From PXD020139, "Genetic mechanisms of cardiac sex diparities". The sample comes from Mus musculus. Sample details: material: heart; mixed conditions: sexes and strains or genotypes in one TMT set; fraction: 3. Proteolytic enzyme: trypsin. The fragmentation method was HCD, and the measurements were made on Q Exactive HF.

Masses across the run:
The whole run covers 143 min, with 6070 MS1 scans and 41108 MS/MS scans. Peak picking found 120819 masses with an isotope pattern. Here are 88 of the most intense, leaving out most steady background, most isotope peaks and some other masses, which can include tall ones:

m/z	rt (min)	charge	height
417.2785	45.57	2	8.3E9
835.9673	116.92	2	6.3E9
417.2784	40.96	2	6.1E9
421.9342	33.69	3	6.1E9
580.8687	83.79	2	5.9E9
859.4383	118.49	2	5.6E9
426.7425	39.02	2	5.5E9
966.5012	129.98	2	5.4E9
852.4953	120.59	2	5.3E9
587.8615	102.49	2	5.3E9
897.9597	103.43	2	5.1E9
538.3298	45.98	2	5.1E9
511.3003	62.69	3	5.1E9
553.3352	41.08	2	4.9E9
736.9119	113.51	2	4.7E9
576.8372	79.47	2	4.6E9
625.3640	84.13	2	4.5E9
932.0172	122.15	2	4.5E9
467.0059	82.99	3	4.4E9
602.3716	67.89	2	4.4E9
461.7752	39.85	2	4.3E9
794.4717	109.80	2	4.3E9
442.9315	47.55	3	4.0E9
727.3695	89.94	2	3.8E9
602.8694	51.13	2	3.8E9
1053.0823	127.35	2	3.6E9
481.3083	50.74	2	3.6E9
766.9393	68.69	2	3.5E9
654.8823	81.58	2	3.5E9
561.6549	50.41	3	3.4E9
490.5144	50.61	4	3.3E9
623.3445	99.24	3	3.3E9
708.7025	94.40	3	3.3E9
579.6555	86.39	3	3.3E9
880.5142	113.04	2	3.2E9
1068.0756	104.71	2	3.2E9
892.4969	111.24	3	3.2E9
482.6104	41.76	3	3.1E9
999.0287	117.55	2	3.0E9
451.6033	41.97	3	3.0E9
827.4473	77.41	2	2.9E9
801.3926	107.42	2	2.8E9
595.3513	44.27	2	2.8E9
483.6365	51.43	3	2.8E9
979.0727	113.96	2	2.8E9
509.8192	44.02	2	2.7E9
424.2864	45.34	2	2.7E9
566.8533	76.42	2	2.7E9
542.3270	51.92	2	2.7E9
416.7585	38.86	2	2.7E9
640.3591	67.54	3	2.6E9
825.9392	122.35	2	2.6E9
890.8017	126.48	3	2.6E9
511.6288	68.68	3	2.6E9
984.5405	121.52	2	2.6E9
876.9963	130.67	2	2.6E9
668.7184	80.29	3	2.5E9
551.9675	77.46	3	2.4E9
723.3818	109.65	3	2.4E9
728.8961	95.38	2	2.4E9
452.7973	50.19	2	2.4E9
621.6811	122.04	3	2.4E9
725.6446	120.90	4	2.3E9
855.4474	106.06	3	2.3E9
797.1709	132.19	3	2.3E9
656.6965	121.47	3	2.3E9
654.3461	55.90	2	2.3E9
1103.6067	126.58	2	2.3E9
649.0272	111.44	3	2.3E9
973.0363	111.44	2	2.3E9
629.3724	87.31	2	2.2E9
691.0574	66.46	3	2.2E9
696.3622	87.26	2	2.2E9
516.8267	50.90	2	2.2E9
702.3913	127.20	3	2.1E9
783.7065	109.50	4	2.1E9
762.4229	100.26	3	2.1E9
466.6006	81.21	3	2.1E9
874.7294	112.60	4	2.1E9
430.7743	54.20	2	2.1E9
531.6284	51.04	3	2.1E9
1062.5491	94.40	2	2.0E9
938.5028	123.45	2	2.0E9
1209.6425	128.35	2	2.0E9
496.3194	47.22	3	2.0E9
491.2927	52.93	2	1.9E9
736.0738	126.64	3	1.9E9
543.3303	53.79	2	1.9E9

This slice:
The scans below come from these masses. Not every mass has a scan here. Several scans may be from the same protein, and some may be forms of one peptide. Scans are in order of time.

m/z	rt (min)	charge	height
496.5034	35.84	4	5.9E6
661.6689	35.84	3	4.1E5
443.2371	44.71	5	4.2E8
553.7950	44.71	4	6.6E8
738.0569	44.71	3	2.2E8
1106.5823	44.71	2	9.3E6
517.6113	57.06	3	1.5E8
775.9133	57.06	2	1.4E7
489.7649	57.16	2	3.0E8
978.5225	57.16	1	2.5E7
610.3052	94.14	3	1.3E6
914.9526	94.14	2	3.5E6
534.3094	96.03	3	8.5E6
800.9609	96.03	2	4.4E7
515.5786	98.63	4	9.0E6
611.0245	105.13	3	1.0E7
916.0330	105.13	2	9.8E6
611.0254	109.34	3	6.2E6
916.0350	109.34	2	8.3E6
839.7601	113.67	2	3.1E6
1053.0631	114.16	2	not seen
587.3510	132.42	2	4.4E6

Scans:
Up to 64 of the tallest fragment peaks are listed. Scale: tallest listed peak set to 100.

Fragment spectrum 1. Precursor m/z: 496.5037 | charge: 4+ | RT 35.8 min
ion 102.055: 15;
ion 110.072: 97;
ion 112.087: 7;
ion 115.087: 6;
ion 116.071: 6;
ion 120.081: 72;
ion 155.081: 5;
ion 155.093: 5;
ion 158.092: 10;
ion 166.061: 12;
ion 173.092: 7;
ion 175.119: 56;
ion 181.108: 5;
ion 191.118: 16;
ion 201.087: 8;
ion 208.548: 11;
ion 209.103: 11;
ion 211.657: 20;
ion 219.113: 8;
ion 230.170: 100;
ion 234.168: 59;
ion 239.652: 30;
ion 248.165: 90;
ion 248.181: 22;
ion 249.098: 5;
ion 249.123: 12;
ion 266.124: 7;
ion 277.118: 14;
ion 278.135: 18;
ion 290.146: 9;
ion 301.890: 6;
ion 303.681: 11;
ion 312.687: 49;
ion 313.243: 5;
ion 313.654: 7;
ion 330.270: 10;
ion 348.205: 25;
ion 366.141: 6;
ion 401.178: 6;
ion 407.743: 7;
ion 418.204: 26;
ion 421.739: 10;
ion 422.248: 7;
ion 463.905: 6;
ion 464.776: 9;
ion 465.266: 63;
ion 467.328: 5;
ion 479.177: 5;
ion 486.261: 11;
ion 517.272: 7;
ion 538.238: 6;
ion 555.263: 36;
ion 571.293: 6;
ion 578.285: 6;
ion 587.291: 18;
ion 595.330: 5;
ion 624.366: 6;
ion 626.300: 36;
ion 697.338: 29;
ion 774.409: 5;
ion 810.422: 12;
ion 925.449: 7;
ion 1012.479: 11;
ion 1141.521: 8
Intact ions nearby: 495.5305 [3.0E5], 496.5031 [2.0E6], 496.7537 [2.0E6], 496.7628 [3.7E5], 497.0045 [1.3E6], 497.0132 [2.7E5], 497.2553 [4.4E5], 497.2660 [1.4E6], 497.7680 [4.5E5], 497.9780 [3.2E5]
Match: [TMT6plex]-KHEAFESDLAAHQDR
Match probability: 99%
Close rivals: none in contention
Annotation: 102.055 (E immonium), 110.072 (H immonium), 112.087 (R-NH3 immonium), 120.081 (F immonium), 158.092 (y1-NH3), 173.092 (internal EA-CO), 175.119 (y1), 181.108 (internal AH-CO), 191.118 (internal AF-CO), 201.087 (internal EA), 209.103 (internal AH), 219.113 (internal AF), 230.170 (tag ion), 239.652 (b2-NH3^2), 248.165 (b2^2), 249.123 (internal FE-CO), 266.124 (internal HQ), 277.118 (internal FE), 278.135 (y4^2), 290.146 (y2), 303.681 (b3-H2O^2), 312.687 (b3^2), 313.654 (y5^2), 330.270 (a1), 348.205 (b4^2), 401.178 (y3-NH3), 418.204 (y3), 421.739 (b5^2), 467.328 (a2), 479.177 (internal FESD), 486.261 (b6^2), 538.238 (y4-NH3), 555.263 (y4), 578.285 (b8-H2O^2), 587.291 (b8^2), 624.366 (b3), 626.300 (y5), 697.338 (y6), 810.422 (y7), 925.449 (y8), 1012.479 (y9), 1141.521 (y10)

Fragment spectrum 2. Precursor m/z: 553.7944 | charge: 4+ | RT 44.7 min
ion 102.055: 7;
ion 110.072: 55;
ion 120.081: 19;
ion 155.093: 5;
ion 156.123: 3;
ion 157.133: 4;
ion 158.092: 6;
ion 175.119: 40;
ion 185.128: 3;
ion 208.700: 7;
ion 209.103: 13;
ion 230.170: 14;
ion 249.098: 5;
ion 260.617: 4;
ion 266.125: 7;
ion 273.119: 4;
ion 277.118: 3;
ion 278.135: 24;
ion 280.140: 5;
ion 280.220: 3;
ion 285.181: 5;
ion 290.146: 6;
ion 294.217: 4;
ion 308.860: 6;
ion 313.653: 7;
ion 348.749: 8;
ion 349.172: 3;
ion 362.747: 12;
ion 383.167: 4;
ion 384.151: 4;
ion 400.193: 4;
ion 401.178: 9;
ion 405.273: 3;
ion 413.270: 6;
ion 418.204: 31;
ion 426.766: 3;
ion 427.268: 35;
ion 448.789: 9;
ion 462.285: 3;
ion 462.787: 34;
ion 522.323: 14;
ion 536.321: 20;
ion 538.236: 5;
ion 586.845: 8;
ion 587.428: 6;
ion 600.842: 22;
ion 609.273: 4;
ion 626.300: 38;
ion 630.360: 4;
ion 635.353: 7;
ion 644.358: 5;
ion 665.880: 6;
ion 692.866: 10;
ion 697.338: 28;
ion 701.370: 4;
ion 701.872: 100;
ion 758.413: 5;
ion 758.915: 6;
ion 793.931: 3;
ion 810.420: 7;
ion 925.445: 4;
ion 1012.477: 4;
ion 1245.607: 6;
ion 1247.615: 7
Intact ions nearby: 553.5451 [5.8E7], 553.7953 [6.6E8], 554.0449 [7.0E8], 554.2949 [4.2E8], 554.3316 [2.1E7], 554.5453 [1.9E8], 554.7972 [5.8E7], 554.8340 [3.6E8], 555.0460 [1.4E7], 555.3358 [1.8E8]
Compared with scan 1, this peptide measures about 229.16 Da heavier. The peaks in common include scan 1's y3, y4^2, y5, y5^2, y6, y7, y8 and y9. Moved by the same mass, divided by the ion's charge: that scan's b2^2 to 362.747, b3^2 to 427.268, b4^2 to 462.787, b5^2 to 536.321, b6^2 to 600.842.
Match: [TMT6plex]-K[TMT6plex]HEAFESDLAAHQDR
Match probability: 99%
Close rivals: none in contention
Annotation: 102.055 (E immonium), 110.072 (H immonium), 120.081 (F immonium), 157.133 (internal LA-CO), 158.092 (y1-NH3), 175.119 (y1), 185.128 (internal LA), 209.103 (internal AH), 230.170 (tag ion), 266.125 (internal HQ), 273.119 (y2-NH3), 277.118 (internal FE), 278.135 (y4^2), 280.140 (internal AAH), 285.181 (b3^3), 290.146 (y2), 294.217 (b1^2), 308.860 (b4^3), 313.653 (y5^2), 349.172 (y6^2), 362.747 (b2^2), 400.193 (y3-H2O), 401.178 (y3-NH3), 418.204 (y3), 427.268 (b3^2), 462.787 (b4^2), 536.321 (b5^2), 538.236 (y4-NH3), 587.428 (b1), 600.842 (b6^2), 609.273 (y5-NH3), 626.300 (y5), 635.353 (b7-H2O^2), 644.358 (b7^2), 692.866 (b8-H2O^2), 697.338 (y6), 701.872 (b8^2), 758.413 (b9^2), 758.915 (b9^2 isotope), 793.931 (b10^2), 810.420 (y7), 925.445 (y8), 1012.477 (y9)

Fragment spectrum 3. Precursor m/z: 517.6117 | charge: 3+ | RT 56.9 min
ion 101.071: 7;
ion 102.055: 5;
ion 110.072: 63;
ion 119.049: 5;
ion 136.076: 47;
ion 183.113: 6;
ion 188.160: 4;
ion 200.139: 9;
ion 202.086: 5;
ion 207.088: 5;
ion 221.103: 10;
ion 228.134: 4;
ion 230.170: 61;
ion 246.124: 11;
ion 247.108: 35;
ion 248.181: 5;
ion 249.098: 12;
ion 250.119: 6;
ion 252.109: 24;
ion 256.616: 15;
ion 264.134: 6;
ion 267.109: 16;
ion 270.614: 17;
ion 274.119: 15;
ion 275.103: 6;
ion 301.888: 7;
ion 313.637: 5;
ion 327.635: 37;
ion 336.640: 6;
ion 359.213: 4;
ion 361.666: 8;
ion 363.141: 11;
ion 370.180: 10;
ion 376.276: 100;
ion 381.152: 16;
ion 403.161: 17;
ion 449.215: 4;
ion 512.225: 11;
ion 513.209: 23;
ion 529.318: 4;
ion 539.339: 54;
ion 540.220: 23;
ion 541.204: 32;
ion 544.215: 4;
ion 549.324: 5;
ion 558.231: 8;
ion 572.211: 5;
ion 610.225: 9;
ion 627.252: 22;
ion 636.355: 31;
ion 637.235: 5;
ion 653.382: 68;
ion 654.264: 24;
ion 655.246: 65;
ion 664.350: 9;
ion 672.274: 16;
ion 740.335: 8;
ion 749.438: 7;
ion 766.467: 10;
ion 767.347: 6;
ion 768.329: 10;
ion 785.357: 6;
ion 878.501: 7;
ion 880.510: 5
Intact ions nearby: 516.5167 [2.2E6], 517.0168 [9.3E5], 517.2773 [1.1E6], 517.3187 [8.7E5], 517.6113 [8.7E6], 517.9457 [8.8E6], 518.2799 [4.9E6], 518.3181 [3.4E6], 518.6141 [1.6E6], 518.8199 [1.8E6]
Match: QYEHNIINYK[TMT6plex]
Match probability: 99%
Close rivals: none in contention
Annotation: 101.071 (a1), 102.055 (E immonium), 110.072 (H immonium), 136.076 (Y immonium), 200.139 (internal NI-CO), 228.134 (internal NI), 230.170 (tag ion), 249.098 (internal EH-H2O), 252.109 (internal HN), 264.134 (a2), 267.109 (internal EH), 270.614 (b4-H2O^2), 274.119 (b2-H2O), 275.103 (b2-NH3), 327.635 (b5-H2O^2), 336.640 (b5^2), 363.141 (internal EHN-H2O), 376.276 (y1), 381.152 (internal EHN), 403.161 (b3-H2O), 539.339 (y2), 540.220 (b4-H2O), 541.204 (b4-NH3), 544.215 (internal YEHN), 558.231 (b4), 636.355 (y3-NH3), 653.382 (y3), 654.264 (b5-H2O), 655.246 (b5-NH3), 672.274 (b5), 749.438 (y4-NH3), 766.467 (y4), 767.347 (b6-H2O), 768.329 (b6-NH3), 785.357 (b6)

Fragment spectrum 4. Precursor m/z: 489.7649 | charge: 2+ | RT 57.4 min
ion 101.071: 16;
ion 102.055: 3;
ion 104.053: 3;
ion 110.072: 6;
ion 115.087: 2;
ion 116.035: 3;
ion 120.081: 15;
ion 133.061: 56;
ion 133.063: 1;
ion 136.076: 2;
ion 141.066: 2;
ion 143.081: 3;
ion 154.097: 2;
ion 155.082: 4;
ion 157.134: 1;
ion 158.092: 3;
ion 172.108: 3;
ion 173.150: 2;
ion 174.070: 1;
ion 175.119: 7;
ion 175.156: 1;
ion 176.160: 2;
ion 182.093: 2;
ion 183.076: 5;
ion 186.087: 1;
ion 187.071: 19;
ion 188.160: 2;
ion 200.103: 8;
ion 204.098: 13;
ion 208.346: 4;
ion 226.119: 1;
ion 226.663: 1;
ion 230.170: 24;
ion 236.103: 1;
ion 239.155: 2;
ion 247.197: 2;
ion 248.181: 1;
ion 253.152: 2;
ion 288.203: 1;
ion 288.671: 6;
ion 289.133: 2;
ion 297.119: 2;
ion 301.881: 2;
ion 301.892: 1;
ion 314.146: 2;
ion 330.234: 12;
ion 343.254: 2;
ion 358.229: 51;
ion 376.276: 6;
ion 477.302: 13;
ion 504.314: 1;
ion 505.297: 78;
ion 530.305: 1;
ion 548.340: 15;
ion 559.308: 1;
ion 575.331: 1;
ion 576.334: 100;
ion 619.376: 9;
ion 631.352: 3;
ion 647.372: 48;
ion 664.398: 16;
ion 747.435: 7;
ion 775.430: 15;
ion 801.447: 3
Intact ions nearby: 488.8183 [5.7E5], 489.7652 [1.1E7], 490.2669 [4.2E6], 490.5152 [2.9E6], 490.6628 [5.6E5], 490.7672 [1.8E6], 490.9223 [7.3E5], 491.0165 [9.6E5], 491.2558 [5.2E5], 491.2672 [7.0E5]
Match: [TMT6plex]-QFAAQAN
Match probability: 99%
Close rivals: none in contention
Annotation: 101.071 (Q immonium), 115.087 (internal AA-CO), 116.035 (y1-NH3), 120.081 (F immonium), 133.061 (y1), 143.081 (internal AA), 172.108 (internal AQ-CO), 186.087 (y2-H2O), 187.071 (y2-NH3), 200.103 (internal AQ), 204.098 (y2), 230.170 (tag ion), 314.146 (y3-H2O), 330.234 (a1), 358.229 (b1), 477.302 (a2), 505.297 (b2), 548.340 (a3), 559.308 (b3-NH3), 576.334 (b3), 619.376 (a4), 647.372 (b4), 747.435 (a5), 775.430 (b5)

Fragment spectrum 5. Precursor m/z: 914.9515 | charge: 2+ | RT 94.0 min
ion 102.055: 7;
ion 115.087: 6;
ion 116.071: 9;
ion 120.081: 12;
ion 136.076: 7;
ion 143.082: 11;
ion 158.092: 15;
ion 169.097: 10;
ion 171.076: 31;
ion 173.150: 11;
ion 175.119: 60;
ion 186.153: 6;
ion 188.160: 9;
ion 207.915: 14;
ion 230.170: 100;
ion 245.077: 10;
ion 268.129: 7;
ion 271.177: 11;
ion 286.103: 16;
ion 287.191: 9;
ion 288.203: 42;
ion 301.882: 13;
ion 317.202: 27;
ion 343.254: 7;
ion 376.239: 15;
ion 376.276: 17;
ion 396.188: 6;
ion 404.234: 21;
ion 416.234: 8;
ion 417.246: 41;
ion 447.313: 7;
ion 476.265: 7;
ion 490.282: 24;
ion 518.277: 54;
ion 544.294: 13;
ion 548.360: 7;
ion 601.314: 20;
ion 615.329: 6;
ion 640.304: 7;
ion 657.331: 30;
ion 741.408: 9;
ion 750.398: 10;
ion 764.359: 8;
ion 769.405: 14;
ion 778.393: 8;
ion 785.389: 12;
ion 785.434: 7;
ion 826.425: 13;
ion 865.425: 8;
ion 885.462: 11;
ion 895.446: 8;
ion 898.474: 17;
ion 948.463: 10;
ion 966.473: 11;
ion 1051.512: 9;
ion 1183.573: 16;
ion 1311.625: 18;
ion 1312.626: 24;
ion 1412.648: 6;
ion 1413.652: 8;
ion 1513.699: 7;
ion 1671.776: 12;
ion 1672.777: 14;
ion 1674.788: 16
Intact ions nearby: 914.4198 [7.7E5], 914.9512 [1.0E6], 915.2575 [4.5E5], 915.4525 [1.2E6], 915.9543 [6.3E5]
Match: [TMT6plex]-SSNPYSTVTMDELR
Match probability: 99%
Close rivals: none in contention
Annotation: 102.055 (E immonium), 136.076 (Y immonium), 158.092 (y1-NH3), 175.119 (y1), 230.170 (tag ion), 271.177 (y2-NH3), 288.203 (y2), 317.202 (b1), 376.239 (a2), 404.234 (b2), 417.246 (y3), 490.282 (a3), 518.277 (b3), 615.329 (b4), 750.398 (a5), 764.359 (y6), 778.393 (b5), 865.425 (b6), 948.463 (b7-H2O), 966.473 (b7), 1051.512 (y9), 1311.625 (y11), 1312.626 (y11 isotope), 1412.648 (b11), 1413.652 (b11 isotope)

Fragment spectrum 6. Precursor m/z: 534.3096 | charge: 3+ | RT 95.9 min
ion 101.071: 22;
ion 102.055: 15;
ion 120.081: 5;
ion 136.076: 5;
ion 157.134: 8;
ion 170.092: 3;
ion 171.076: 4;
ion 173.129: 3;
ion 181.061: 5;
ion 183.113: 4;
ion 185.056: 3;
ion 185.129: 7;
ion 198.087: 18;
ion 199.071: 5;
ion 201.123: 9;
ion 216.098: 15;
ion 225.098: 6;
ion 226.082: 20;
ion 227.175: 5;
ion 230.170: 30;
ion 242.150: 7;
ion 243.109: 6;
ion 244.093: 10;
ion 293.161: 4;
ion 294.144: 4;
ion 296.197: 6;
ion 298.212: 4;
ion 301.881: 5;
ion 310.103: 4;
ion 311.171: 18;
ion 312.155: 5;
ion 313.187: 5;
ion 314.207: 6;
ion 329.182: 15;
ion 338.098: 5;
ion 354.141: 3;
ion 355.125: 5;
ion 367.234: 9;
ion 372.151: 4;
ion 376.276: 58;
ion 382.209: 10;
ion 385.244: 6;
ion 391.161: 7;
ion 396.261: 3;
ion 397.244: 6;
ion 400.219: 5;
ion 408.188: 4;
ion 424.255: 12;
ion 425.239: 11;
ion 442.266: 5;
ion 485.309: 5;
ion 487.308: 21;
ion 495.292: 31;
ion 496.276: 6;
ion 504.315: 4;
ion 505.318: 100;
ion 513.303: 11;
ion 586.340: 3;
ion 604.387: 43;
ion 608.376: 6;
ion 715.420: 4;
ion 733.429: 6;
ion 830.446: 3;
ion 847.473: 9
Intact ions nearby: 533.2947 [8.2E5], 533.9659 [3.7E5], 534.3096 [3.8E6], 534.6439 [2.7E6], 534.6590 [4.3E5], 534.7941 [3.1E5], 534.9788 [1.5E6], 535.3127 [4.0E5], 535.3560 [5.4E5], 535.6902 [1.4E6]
Match: QSILAIQNEVEK[TMT6plex]
Match probability: 99%
Close rivals: none in contention
Annotation: 101.071 (a1), 102.055 (E immonium), 157.134 (internal LA-CO), 173.129 (internal SI-CO), 183.113 (internal SI-H2O), 185.129 (internal LA), 198.087 (b2-H2O), 199.071 (b2-NH3), 201.123 (internal SI), 216.098 (b2), 226.082 (internal NE-H2O), 227.175 (internal IL), 230.170 (tag ion), 242.150 (internal IQ), 243.109 (internal QN), 244.093 (internal NE), 296.197 (internal SIL-H2O), 298.212 (internal ILA), 311.171 (b3-H2O), 312.155 (b3-NH3), 313.187 (internal AIQ), 314.207 (internal SIL), 329.182 (b3), 354.141 (internal QNE-H2O), 372.151 (internal QNE), 376.276 (y1), 385.244 (internal SILA), 424.255 (b4-H2O), 425.239 (b4-NH3), 442.266 (b4), 485.309 (a5), 487.308 (y2-H2O), 495.292 (b5-H2O), 496.276 (b5-NH3), 505.318 (y2), 513.303 (b5), 604.387 (y3), 608.376 (b6-H2O), 715.420 (y4-H2O), 733.429 (y4), 830.446 (y5-NH3), 847.473 (y5)

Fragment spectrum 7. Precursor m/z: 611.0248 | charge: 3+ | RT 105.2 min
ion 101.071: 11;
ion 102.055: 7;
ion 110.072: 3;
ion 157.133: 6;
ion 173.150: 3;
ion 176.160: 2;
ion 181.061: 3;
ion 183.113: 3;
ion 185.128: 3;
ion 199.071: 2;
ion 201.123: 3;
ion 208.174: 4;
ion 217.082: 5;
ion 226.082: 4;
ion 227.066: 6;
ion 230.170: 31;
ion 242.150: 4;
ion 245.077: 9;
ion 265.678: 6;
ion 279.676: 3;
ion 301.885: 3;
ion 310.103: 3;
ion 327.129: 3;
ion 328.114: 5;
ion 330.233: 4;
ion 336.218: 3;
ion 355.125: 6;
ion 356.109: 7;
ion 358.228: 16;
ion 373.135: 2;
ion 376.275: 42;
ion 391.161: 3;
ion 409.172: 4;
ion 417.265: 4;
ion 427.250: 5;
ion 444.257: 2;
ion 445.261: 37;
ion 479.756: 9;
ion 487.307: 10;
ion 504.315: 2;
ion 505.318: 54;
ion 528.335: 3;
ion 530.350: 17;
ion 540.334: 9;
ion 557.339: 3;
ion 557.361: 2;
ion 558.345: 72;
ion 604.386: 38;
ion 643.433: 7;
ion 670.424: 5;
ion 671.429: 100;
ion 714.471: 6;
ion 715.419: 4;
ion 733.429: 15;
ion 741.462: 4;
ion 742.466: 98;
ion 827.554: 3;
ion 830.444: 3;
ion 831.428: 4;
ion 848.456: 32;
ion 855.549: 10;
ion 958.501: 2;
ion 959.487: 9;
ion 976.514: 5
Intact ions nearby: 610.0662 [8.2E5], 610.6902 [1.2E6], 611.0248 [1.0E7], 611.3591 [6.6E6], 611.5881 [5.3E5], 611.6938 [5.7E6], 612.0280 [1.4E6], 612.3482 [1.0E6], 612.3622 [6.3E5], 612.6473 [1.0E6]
Relative to scan 6, this peptide measures about 230.15 Da heavier. The peaks in common include scan 6's y1, y2, y3 and y4.
Match: [TMT6plex]-QSILAIQN[Deamidated]EVEK[TMT6plex]
Match probability: 99%
Close rivals: none in contention
Annotation: 101.071 (Q immonium), 102.055 (E immonium), 157.133 (internal LA-CO), 183.113 (internal SI-H2O), 185.128 (internal LA), 201.123 (internal SI), 217.082 (internal N[Deamidated]E-CO), 227.066 (internal N[Deamidated]E-H2O), 230.170 (tag ion), 242.150 (internal IQ), 245.077 (internal N[Deamidated]E), 330.233 (a1), 355.125 (internal QN[Deamidated]E-H2O), 358.228 (b1), 373.135 (internal QN[Deamidated]E), 376.275 (y1), 417.265 (a2), 427.250 (b2-H2O), 445.261 (b2), 479.756 (y6-H2O^2), 487.307 (y2-H2O), 505.318 (y2), 530.350 (a3), 540.334 (b3-H2O), 558.345 (b3), 604.386 (y3), 643.433 (a4), 671.429 (b4), 714.471 (a5), 715.419 (y4-H2O), 733.429 (y4), 742.466 (b5), 827.554 (a6), 830.444 (y5-H2O), 831.428 (y5-NH3), 848.456 (y5), 855.549 (b6), 958.501 (y6-H2O), 959.487 (y6-NH3), 976.514 (y6)

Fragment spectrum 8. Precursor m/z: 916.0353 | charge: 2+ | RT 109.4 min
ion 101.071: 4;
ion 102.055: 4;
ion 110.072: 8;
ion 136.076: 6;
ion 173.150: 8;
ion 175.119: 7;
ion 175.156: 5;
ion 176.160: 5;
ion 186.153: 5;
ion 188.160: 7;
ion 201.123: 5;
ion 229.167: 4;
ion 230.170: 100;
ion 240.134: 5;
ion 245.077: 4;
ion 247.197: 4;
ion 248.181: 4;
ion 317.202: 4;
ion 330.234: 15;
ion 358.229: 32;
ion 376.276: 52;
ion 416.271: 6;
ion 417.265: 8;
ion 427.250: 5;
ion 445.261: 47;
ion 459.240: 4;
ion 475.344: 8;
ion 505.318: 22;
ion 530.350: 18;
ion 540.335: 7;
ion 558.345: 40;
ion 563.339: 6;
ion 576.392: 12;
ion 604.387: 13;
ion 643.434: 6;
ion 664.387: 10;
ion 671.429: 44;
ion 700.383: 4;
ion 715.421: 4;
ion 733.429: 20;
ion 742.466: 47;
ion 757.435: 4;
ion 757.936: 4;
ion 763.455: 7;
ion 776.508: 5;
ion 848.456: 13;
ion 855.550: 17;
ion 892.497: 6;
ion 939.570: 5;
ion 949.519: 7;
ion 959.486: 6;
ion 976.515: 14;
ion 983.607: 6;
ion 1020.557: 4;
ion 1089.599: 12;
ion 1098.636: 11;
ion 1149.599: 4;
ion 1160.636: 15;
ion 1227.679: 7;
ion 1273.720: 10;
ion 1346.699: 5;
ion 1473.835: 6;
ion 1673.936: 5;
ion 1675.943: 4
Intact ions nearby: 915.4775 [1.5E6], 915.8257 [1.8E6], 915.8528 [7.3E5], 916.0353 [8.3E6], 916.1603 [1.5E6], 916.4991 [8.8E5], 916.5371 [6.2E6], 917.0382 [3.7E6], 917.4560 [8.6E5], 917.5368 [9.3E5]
The same neutral mass as scan 7, at another charge, but 4 min later. The peaks in common include that scan's b5, b6, y1, y2, y3, y4, y5 and y6.
Match: [TMT6plex]-QSILAIQN[Deamidated]EVEK[TMT6plex]
Match probability: 99%
Close rivals: none in contention
Annotation: 101.071 (Q immonium), 102.055 (E immonium), 201.123 (internal SI), 230.170 (tag ion), 245.077 (internal N[Deamidated]E), 330.234 (a1), 358.229 (b1), 376.276 (y1), 417.265 (a2), 427.250 (b2-H2O), 445.261 (b2), 505.318 (y2), 530.350 (a3), 540.335 (b3-H2O), 558.345 (b3), 604.387 (y3), 643.434 (a4), 671.429 (b4), 715.421 (y4-H2O), 733.429 (y4), 742.466 (b5), 848.456 (y5), 855.550 (b6), 959.486 (y6-NH3), 976.515 (y6), 983.607 (b7), 1089.599 (y7), 1098.636 (b8), 1160.636 (y8), 1227.679 (b9), 1273.720 (y9), 1473.835 (y11)

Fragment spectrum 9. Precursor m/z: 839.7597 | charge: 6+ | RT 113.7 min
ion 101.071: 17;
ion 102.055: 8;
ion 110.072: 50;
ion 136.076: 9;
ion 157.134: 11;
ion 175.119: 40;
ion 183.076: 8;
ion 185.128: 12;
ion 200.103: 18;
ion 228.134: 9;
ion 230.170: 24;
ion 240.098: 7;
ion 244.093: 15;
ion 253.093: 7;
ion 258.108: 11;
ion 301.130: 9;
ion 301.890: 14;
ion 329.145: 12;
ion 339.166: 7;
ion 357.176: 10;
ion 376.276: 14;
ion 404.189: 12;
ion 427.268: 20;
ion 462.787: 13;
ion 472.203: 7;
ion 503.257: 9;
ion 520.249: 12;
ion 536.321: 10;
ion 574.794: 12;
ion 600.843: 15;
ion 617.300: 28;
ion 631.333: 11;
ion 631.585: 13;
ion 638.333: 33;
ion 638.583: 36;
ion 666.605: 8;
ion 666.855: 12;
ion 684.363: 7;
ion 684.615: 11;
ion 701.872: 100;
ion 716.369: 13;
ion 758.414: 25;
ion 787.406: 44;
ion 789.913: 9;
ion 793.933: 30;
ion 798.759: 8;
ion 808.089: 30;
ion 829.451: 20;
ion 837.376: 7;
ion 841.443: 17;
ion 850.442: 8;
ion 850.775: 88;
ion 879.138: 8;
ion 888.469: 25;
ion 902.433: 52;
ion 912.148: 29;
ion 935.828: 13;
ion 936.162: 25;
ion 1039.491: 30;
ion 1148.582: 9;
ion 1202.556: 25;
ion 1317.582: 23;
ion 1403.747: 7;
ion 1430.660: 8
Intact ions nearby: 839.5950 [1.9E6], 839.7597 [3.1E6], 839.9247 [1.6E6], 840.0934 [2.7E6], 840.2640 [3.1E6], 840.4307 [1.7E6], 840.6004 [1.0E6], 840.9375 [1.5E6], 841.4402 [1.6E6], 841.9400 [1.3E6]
Match: [TMT6plex]-K[TMT6plex]HEAFESDLAAHQDRVEQIAAIAQELNELDYHDAVNVNDR isolated at M+1
Match probability: 70%
Close rivals: [TMT6plex]-K[TMT6plex]HEAFESDLAAHQ[Deamidated]DRVEQIAAIAQELNELDYHDAVNVNDR, 10%; [TMT6plex]-K[TMT6plex]HEAFESDLAAHQDRVEQ[Deamidated]IAAIAQELNELDYHDAVNVNDR, 10%
Annotation for the leading candidate: 101.071 (Q immonium), 102.055 (E immonium), 110.072 (H immonium), 136.076 (Y immonium), 157.134 (internal LA-CO), 175.119 (y1), 185.128 (internal LA), 200.103 (internal AQ), 228.134 (internal LN), 230.170 (tag ion), 240.098 (internal EQ-H2O), 244.093 (internal QD), 253.093 (internal HD), 258.108 (internal EQ), 301.130 (internal YH), 329.145 (internal AQE), 339.166 (internal VEQ-H2O), 357.176 (internal VEQ), 404.189 (y3), 427.268 (b3^2), 462.787 (b4^2), 472.203 (internal NELD), 503.257 (y4), 520.249 (y9^2), 536.321 (b5^2), 600.843 (b6^2), 617.300 (y5), 701.872 (b8^2), 716.369 (y6), 758.414 (b9^2), 787.406 (y7), 793.933 (b10^2), 808.089 (b17^3), 829.451 (b11^2), 837.376 (y14^2), 850.775 (b18^3), 888.469 (b19^3), 902.433 (y8), 912.148 (b20^3), 935.828 (b21^3), 936.162 (b21^3 isotope), 1039.491 (y9), 1202.556 (y10), 1317.582 (y11), 1430.660 (y12)

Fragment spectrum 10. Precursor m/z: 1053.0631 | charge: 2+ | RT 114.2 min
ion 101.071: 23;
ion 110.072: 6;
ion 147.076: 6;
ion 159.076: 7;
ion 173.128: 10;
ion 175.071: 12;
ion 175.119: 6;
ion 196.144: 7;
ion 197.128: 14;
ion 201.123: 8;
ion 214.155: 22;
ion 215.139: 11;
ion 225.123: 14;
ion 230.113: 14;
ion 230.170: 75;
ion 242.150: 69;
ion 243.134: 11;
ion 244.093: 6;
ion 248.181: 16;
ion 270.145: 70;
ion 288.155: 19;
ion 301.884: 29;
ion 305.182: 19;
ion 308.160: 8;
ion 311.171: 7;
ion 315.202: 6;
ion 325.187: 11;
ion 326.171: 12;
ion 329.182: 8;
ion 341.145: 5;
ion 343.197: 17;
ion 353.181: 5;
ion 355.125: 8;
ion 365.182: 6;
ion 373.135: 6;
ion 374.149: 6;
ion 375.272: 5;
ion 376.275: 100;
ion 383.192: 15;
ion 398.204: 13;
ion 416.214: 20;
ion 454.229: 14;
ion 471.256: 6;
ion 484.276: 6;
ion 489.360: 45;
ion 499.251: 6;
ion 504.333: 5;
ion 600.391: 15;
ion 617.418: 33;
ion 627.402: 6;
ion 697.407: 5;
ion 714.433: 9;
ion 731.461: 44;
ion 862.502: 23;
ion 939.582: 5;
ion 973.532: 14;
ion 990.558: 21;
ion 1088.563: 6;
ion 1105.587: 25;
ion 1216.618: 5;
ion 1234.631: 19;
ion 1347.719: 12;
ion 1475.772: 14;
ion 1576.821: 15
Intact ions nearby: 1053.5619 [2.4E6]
Match: SSIQITGALEDQMNQLK[TMT6plex]
Match probability: 99%
Close rivals: none in contention
Annotation: 101.071 (Q immonium), 147.076 (a2), 159.076 (internal TG), 173.128 (internal SI-CO), 175.071 (b2), 197.128 (internal IT-H2O), 201.123 (internal SI), 214.155 (internal IQ-CO), 215.139 (internal IT), 225.123 (internal LE-H2O), 230.113 (internal TGA), 230.170 (tag ion), 242.150 (internal IQ), 243.134 (internal LE), 244.093 (internal DQ), 270.145 (b3-H2O), 288.155 (b3), 311.171 (internal SIQ-H2O), 325.187 (internal QIT-H2O), 329.182 (internal SIQ), 343.197 (internal QIT), 355.125 (internal EDQ-H2O), 373.135 (internal EDQ), 374.149 (internal QMN), 376.275 (y1), 398.204 (b4-H2O), 416.214 (b4), 489.360 (y2), 600.391 (y3-NH3), 617.418 (y3), 714.433 (y4-NH3), 731.461 (y4), 862.502 (y5), 973.532 (y6-NH3), 990.558 (y6), 1088.563 (y7-NH3), 1105.587 (y7), 1216.618 (y8-H2O), 1234.631 (y8), 1347.719 (y9), 1475.772 (y11), 1576.821 (y12)

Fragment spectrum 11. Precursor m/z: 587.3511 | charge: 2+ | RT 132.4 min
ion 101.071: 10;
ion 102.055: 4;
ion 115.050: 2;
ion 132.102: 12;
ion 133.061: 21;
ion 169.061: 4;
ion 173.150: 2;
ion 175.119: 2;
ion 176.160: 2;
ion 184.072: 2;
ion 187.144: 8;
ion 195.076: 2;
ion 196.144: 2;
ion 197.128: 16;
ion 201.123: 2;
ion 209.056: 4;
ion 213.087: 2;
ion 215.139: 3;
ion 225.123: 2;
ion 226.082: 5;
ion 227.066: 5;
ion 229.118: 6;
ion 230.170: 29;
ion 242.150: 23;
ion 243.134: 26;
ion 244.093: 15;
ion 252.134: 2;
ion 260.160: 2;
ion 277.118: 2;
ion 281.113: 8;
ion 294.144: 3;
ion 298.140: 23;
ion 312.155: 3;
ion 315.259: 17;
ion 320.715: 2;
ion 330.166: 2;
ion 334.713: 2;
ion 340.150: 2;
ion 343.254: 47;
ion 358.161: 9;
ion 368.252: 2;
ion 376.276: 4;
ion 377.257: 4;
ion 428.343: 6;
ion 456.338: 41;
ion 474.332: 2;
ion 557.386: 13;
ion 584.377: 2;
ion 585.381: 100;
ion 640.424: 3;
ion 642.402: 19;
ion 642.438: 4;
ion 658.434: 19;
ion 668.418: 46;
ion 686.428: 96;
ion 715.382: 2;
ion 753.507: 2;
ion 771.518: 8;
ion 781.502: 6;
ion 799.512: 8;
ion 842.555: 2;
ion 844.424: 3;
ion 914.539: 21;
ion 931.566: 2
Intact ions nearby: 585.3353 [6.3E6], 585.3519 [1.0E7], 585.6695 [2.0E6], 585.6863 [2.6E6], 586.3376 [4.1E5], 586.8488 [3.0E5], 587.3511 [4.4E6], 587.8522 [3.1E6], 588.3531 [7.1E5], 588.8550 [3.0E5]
Match: [TMT6plex]-LLETIDQL
Match probability: 99%
Close rivals: none in contention
Annotation: 101.071 (Q immonium), 102.055 (E immonium), 132.102 (y1), 187.144 (internal TI-CO), 197.128 (internal TI-H2O), 201.123 (internal ID-CO), 215.139 (internal TI), 229.118 (internal ID), 230.170 (tag ion), 242.150 (y2-H2O), 243.134 (y2-NH3), 244.093 (internal DQ), 260.160 (y2), 312.155 (internal TID-H2O), 315.259 (a1), 330.166 (internal TID), 343.254 (b1), 358.161 (y3-NH3), 428.343 (a2), 456.338 (b2), 557.386 (a3), 585.381 (b3), 658.434 (a4), 668.418 (b4-H2O), 686.428 (b4), 771.518 (a5), 781.502 (b5-H2O), 799.512 (b5), 914.539 (b6)

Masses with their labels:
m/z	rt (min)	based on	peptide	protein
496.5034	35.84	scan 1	[TMT6plex]-KHEAFESDLAAHQDR	Actn2 (or a close relative)
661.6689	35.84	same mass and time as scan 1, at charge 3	[TMT6plex]-KHEAFESDLAAHQDR	Actn2 (or a close relative)
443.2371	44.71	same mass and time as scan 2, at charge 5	[TMT6plex]-K[TMT6plex]HEAFESDLAAHQDR	Actn2 (or a close relative)
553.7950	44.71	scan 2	[TMT6plex]-K[TMT6plex]HEAFESDLAAHQDR	Actn2 (or a close relative)
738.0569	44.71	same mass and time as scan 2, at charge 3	[TMT6plex]-K[TMT6plex]HEAFESDLAAHQDR	Actn2 (or a close relative)
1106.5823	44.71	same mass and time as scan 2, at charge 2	[TMT6plex]-K[TMT6plex]HEAFESDLAAHQDR	Actn2 (or a close relative)
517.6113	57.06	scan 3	QYEHNIINYK[TMT6plex]	Actn2
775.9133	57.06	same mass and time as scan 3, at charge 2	QYEHNIINYK[TMT6plex]	Actn2
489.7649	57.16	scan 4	[TMT6plex]-QFAAQAN	Actn2 (or a close relative)
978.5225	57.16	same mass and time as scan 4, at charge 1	[TMT6plex]-QFAAQAN	Actn2 (or a close relative)
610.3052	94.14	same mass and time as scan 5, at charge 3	[TMT6plex]-SSNPYSTVTMDELR	Actn2
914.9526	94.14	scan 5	[TMT6plex]-SSNPYSTVTMDELR	Actn2
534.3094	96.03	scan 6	QSILAIQNEVEK[TMT6plex]	Actn2
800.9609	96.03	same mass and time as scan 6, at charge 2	QSILAIQNEVEK[TMT6plex]	Actn2
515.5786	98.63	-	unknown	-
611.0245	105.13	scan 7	[TMT6plex]-QSILAIQN[Deamidated]EVEK[TMT6plex]	Actn2
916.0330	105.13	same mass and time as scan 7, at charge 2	[TMT6plex]-QSILAIQN[Deamidated]EVEK[TMT6plex]	Actn2
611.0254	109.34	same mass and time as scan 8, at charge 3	[TMT6plex]-QSILAIQN[Deamidated]EVEK[TMT6plex]	Actn2
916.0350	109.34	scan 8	[TMT6plex]-QSILAIQN[Deamidated]EVEK[TMT6plex]	Actn2
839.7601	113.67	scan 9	[TMT6plex]-K[TMT6plex]HEAFESDLAAHQDRVEQIAAIAQELNELDYHDAVNVNDR isolated at M+1 (uncertain)	Actn2
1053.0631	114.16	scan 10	SSIQITGALEDQMNQLK[TMT6plex]	Actn2
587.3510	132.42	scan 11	[TMT6plex]-LLETIDQL	Actn2 (or a close relative)

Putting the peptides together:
- Scans 1, 2, 3, 4, 5, 6, 7, 8, 9, 10 and 11: 8 peptides of Alpha-actinin-2 (Actn2, Q9JI91). These scans cover residues 443-482, 510-517, 573-584, 595-608, 641-647 and 663-689 of its 894 residues. 3 of the peptides could also come from a close relative.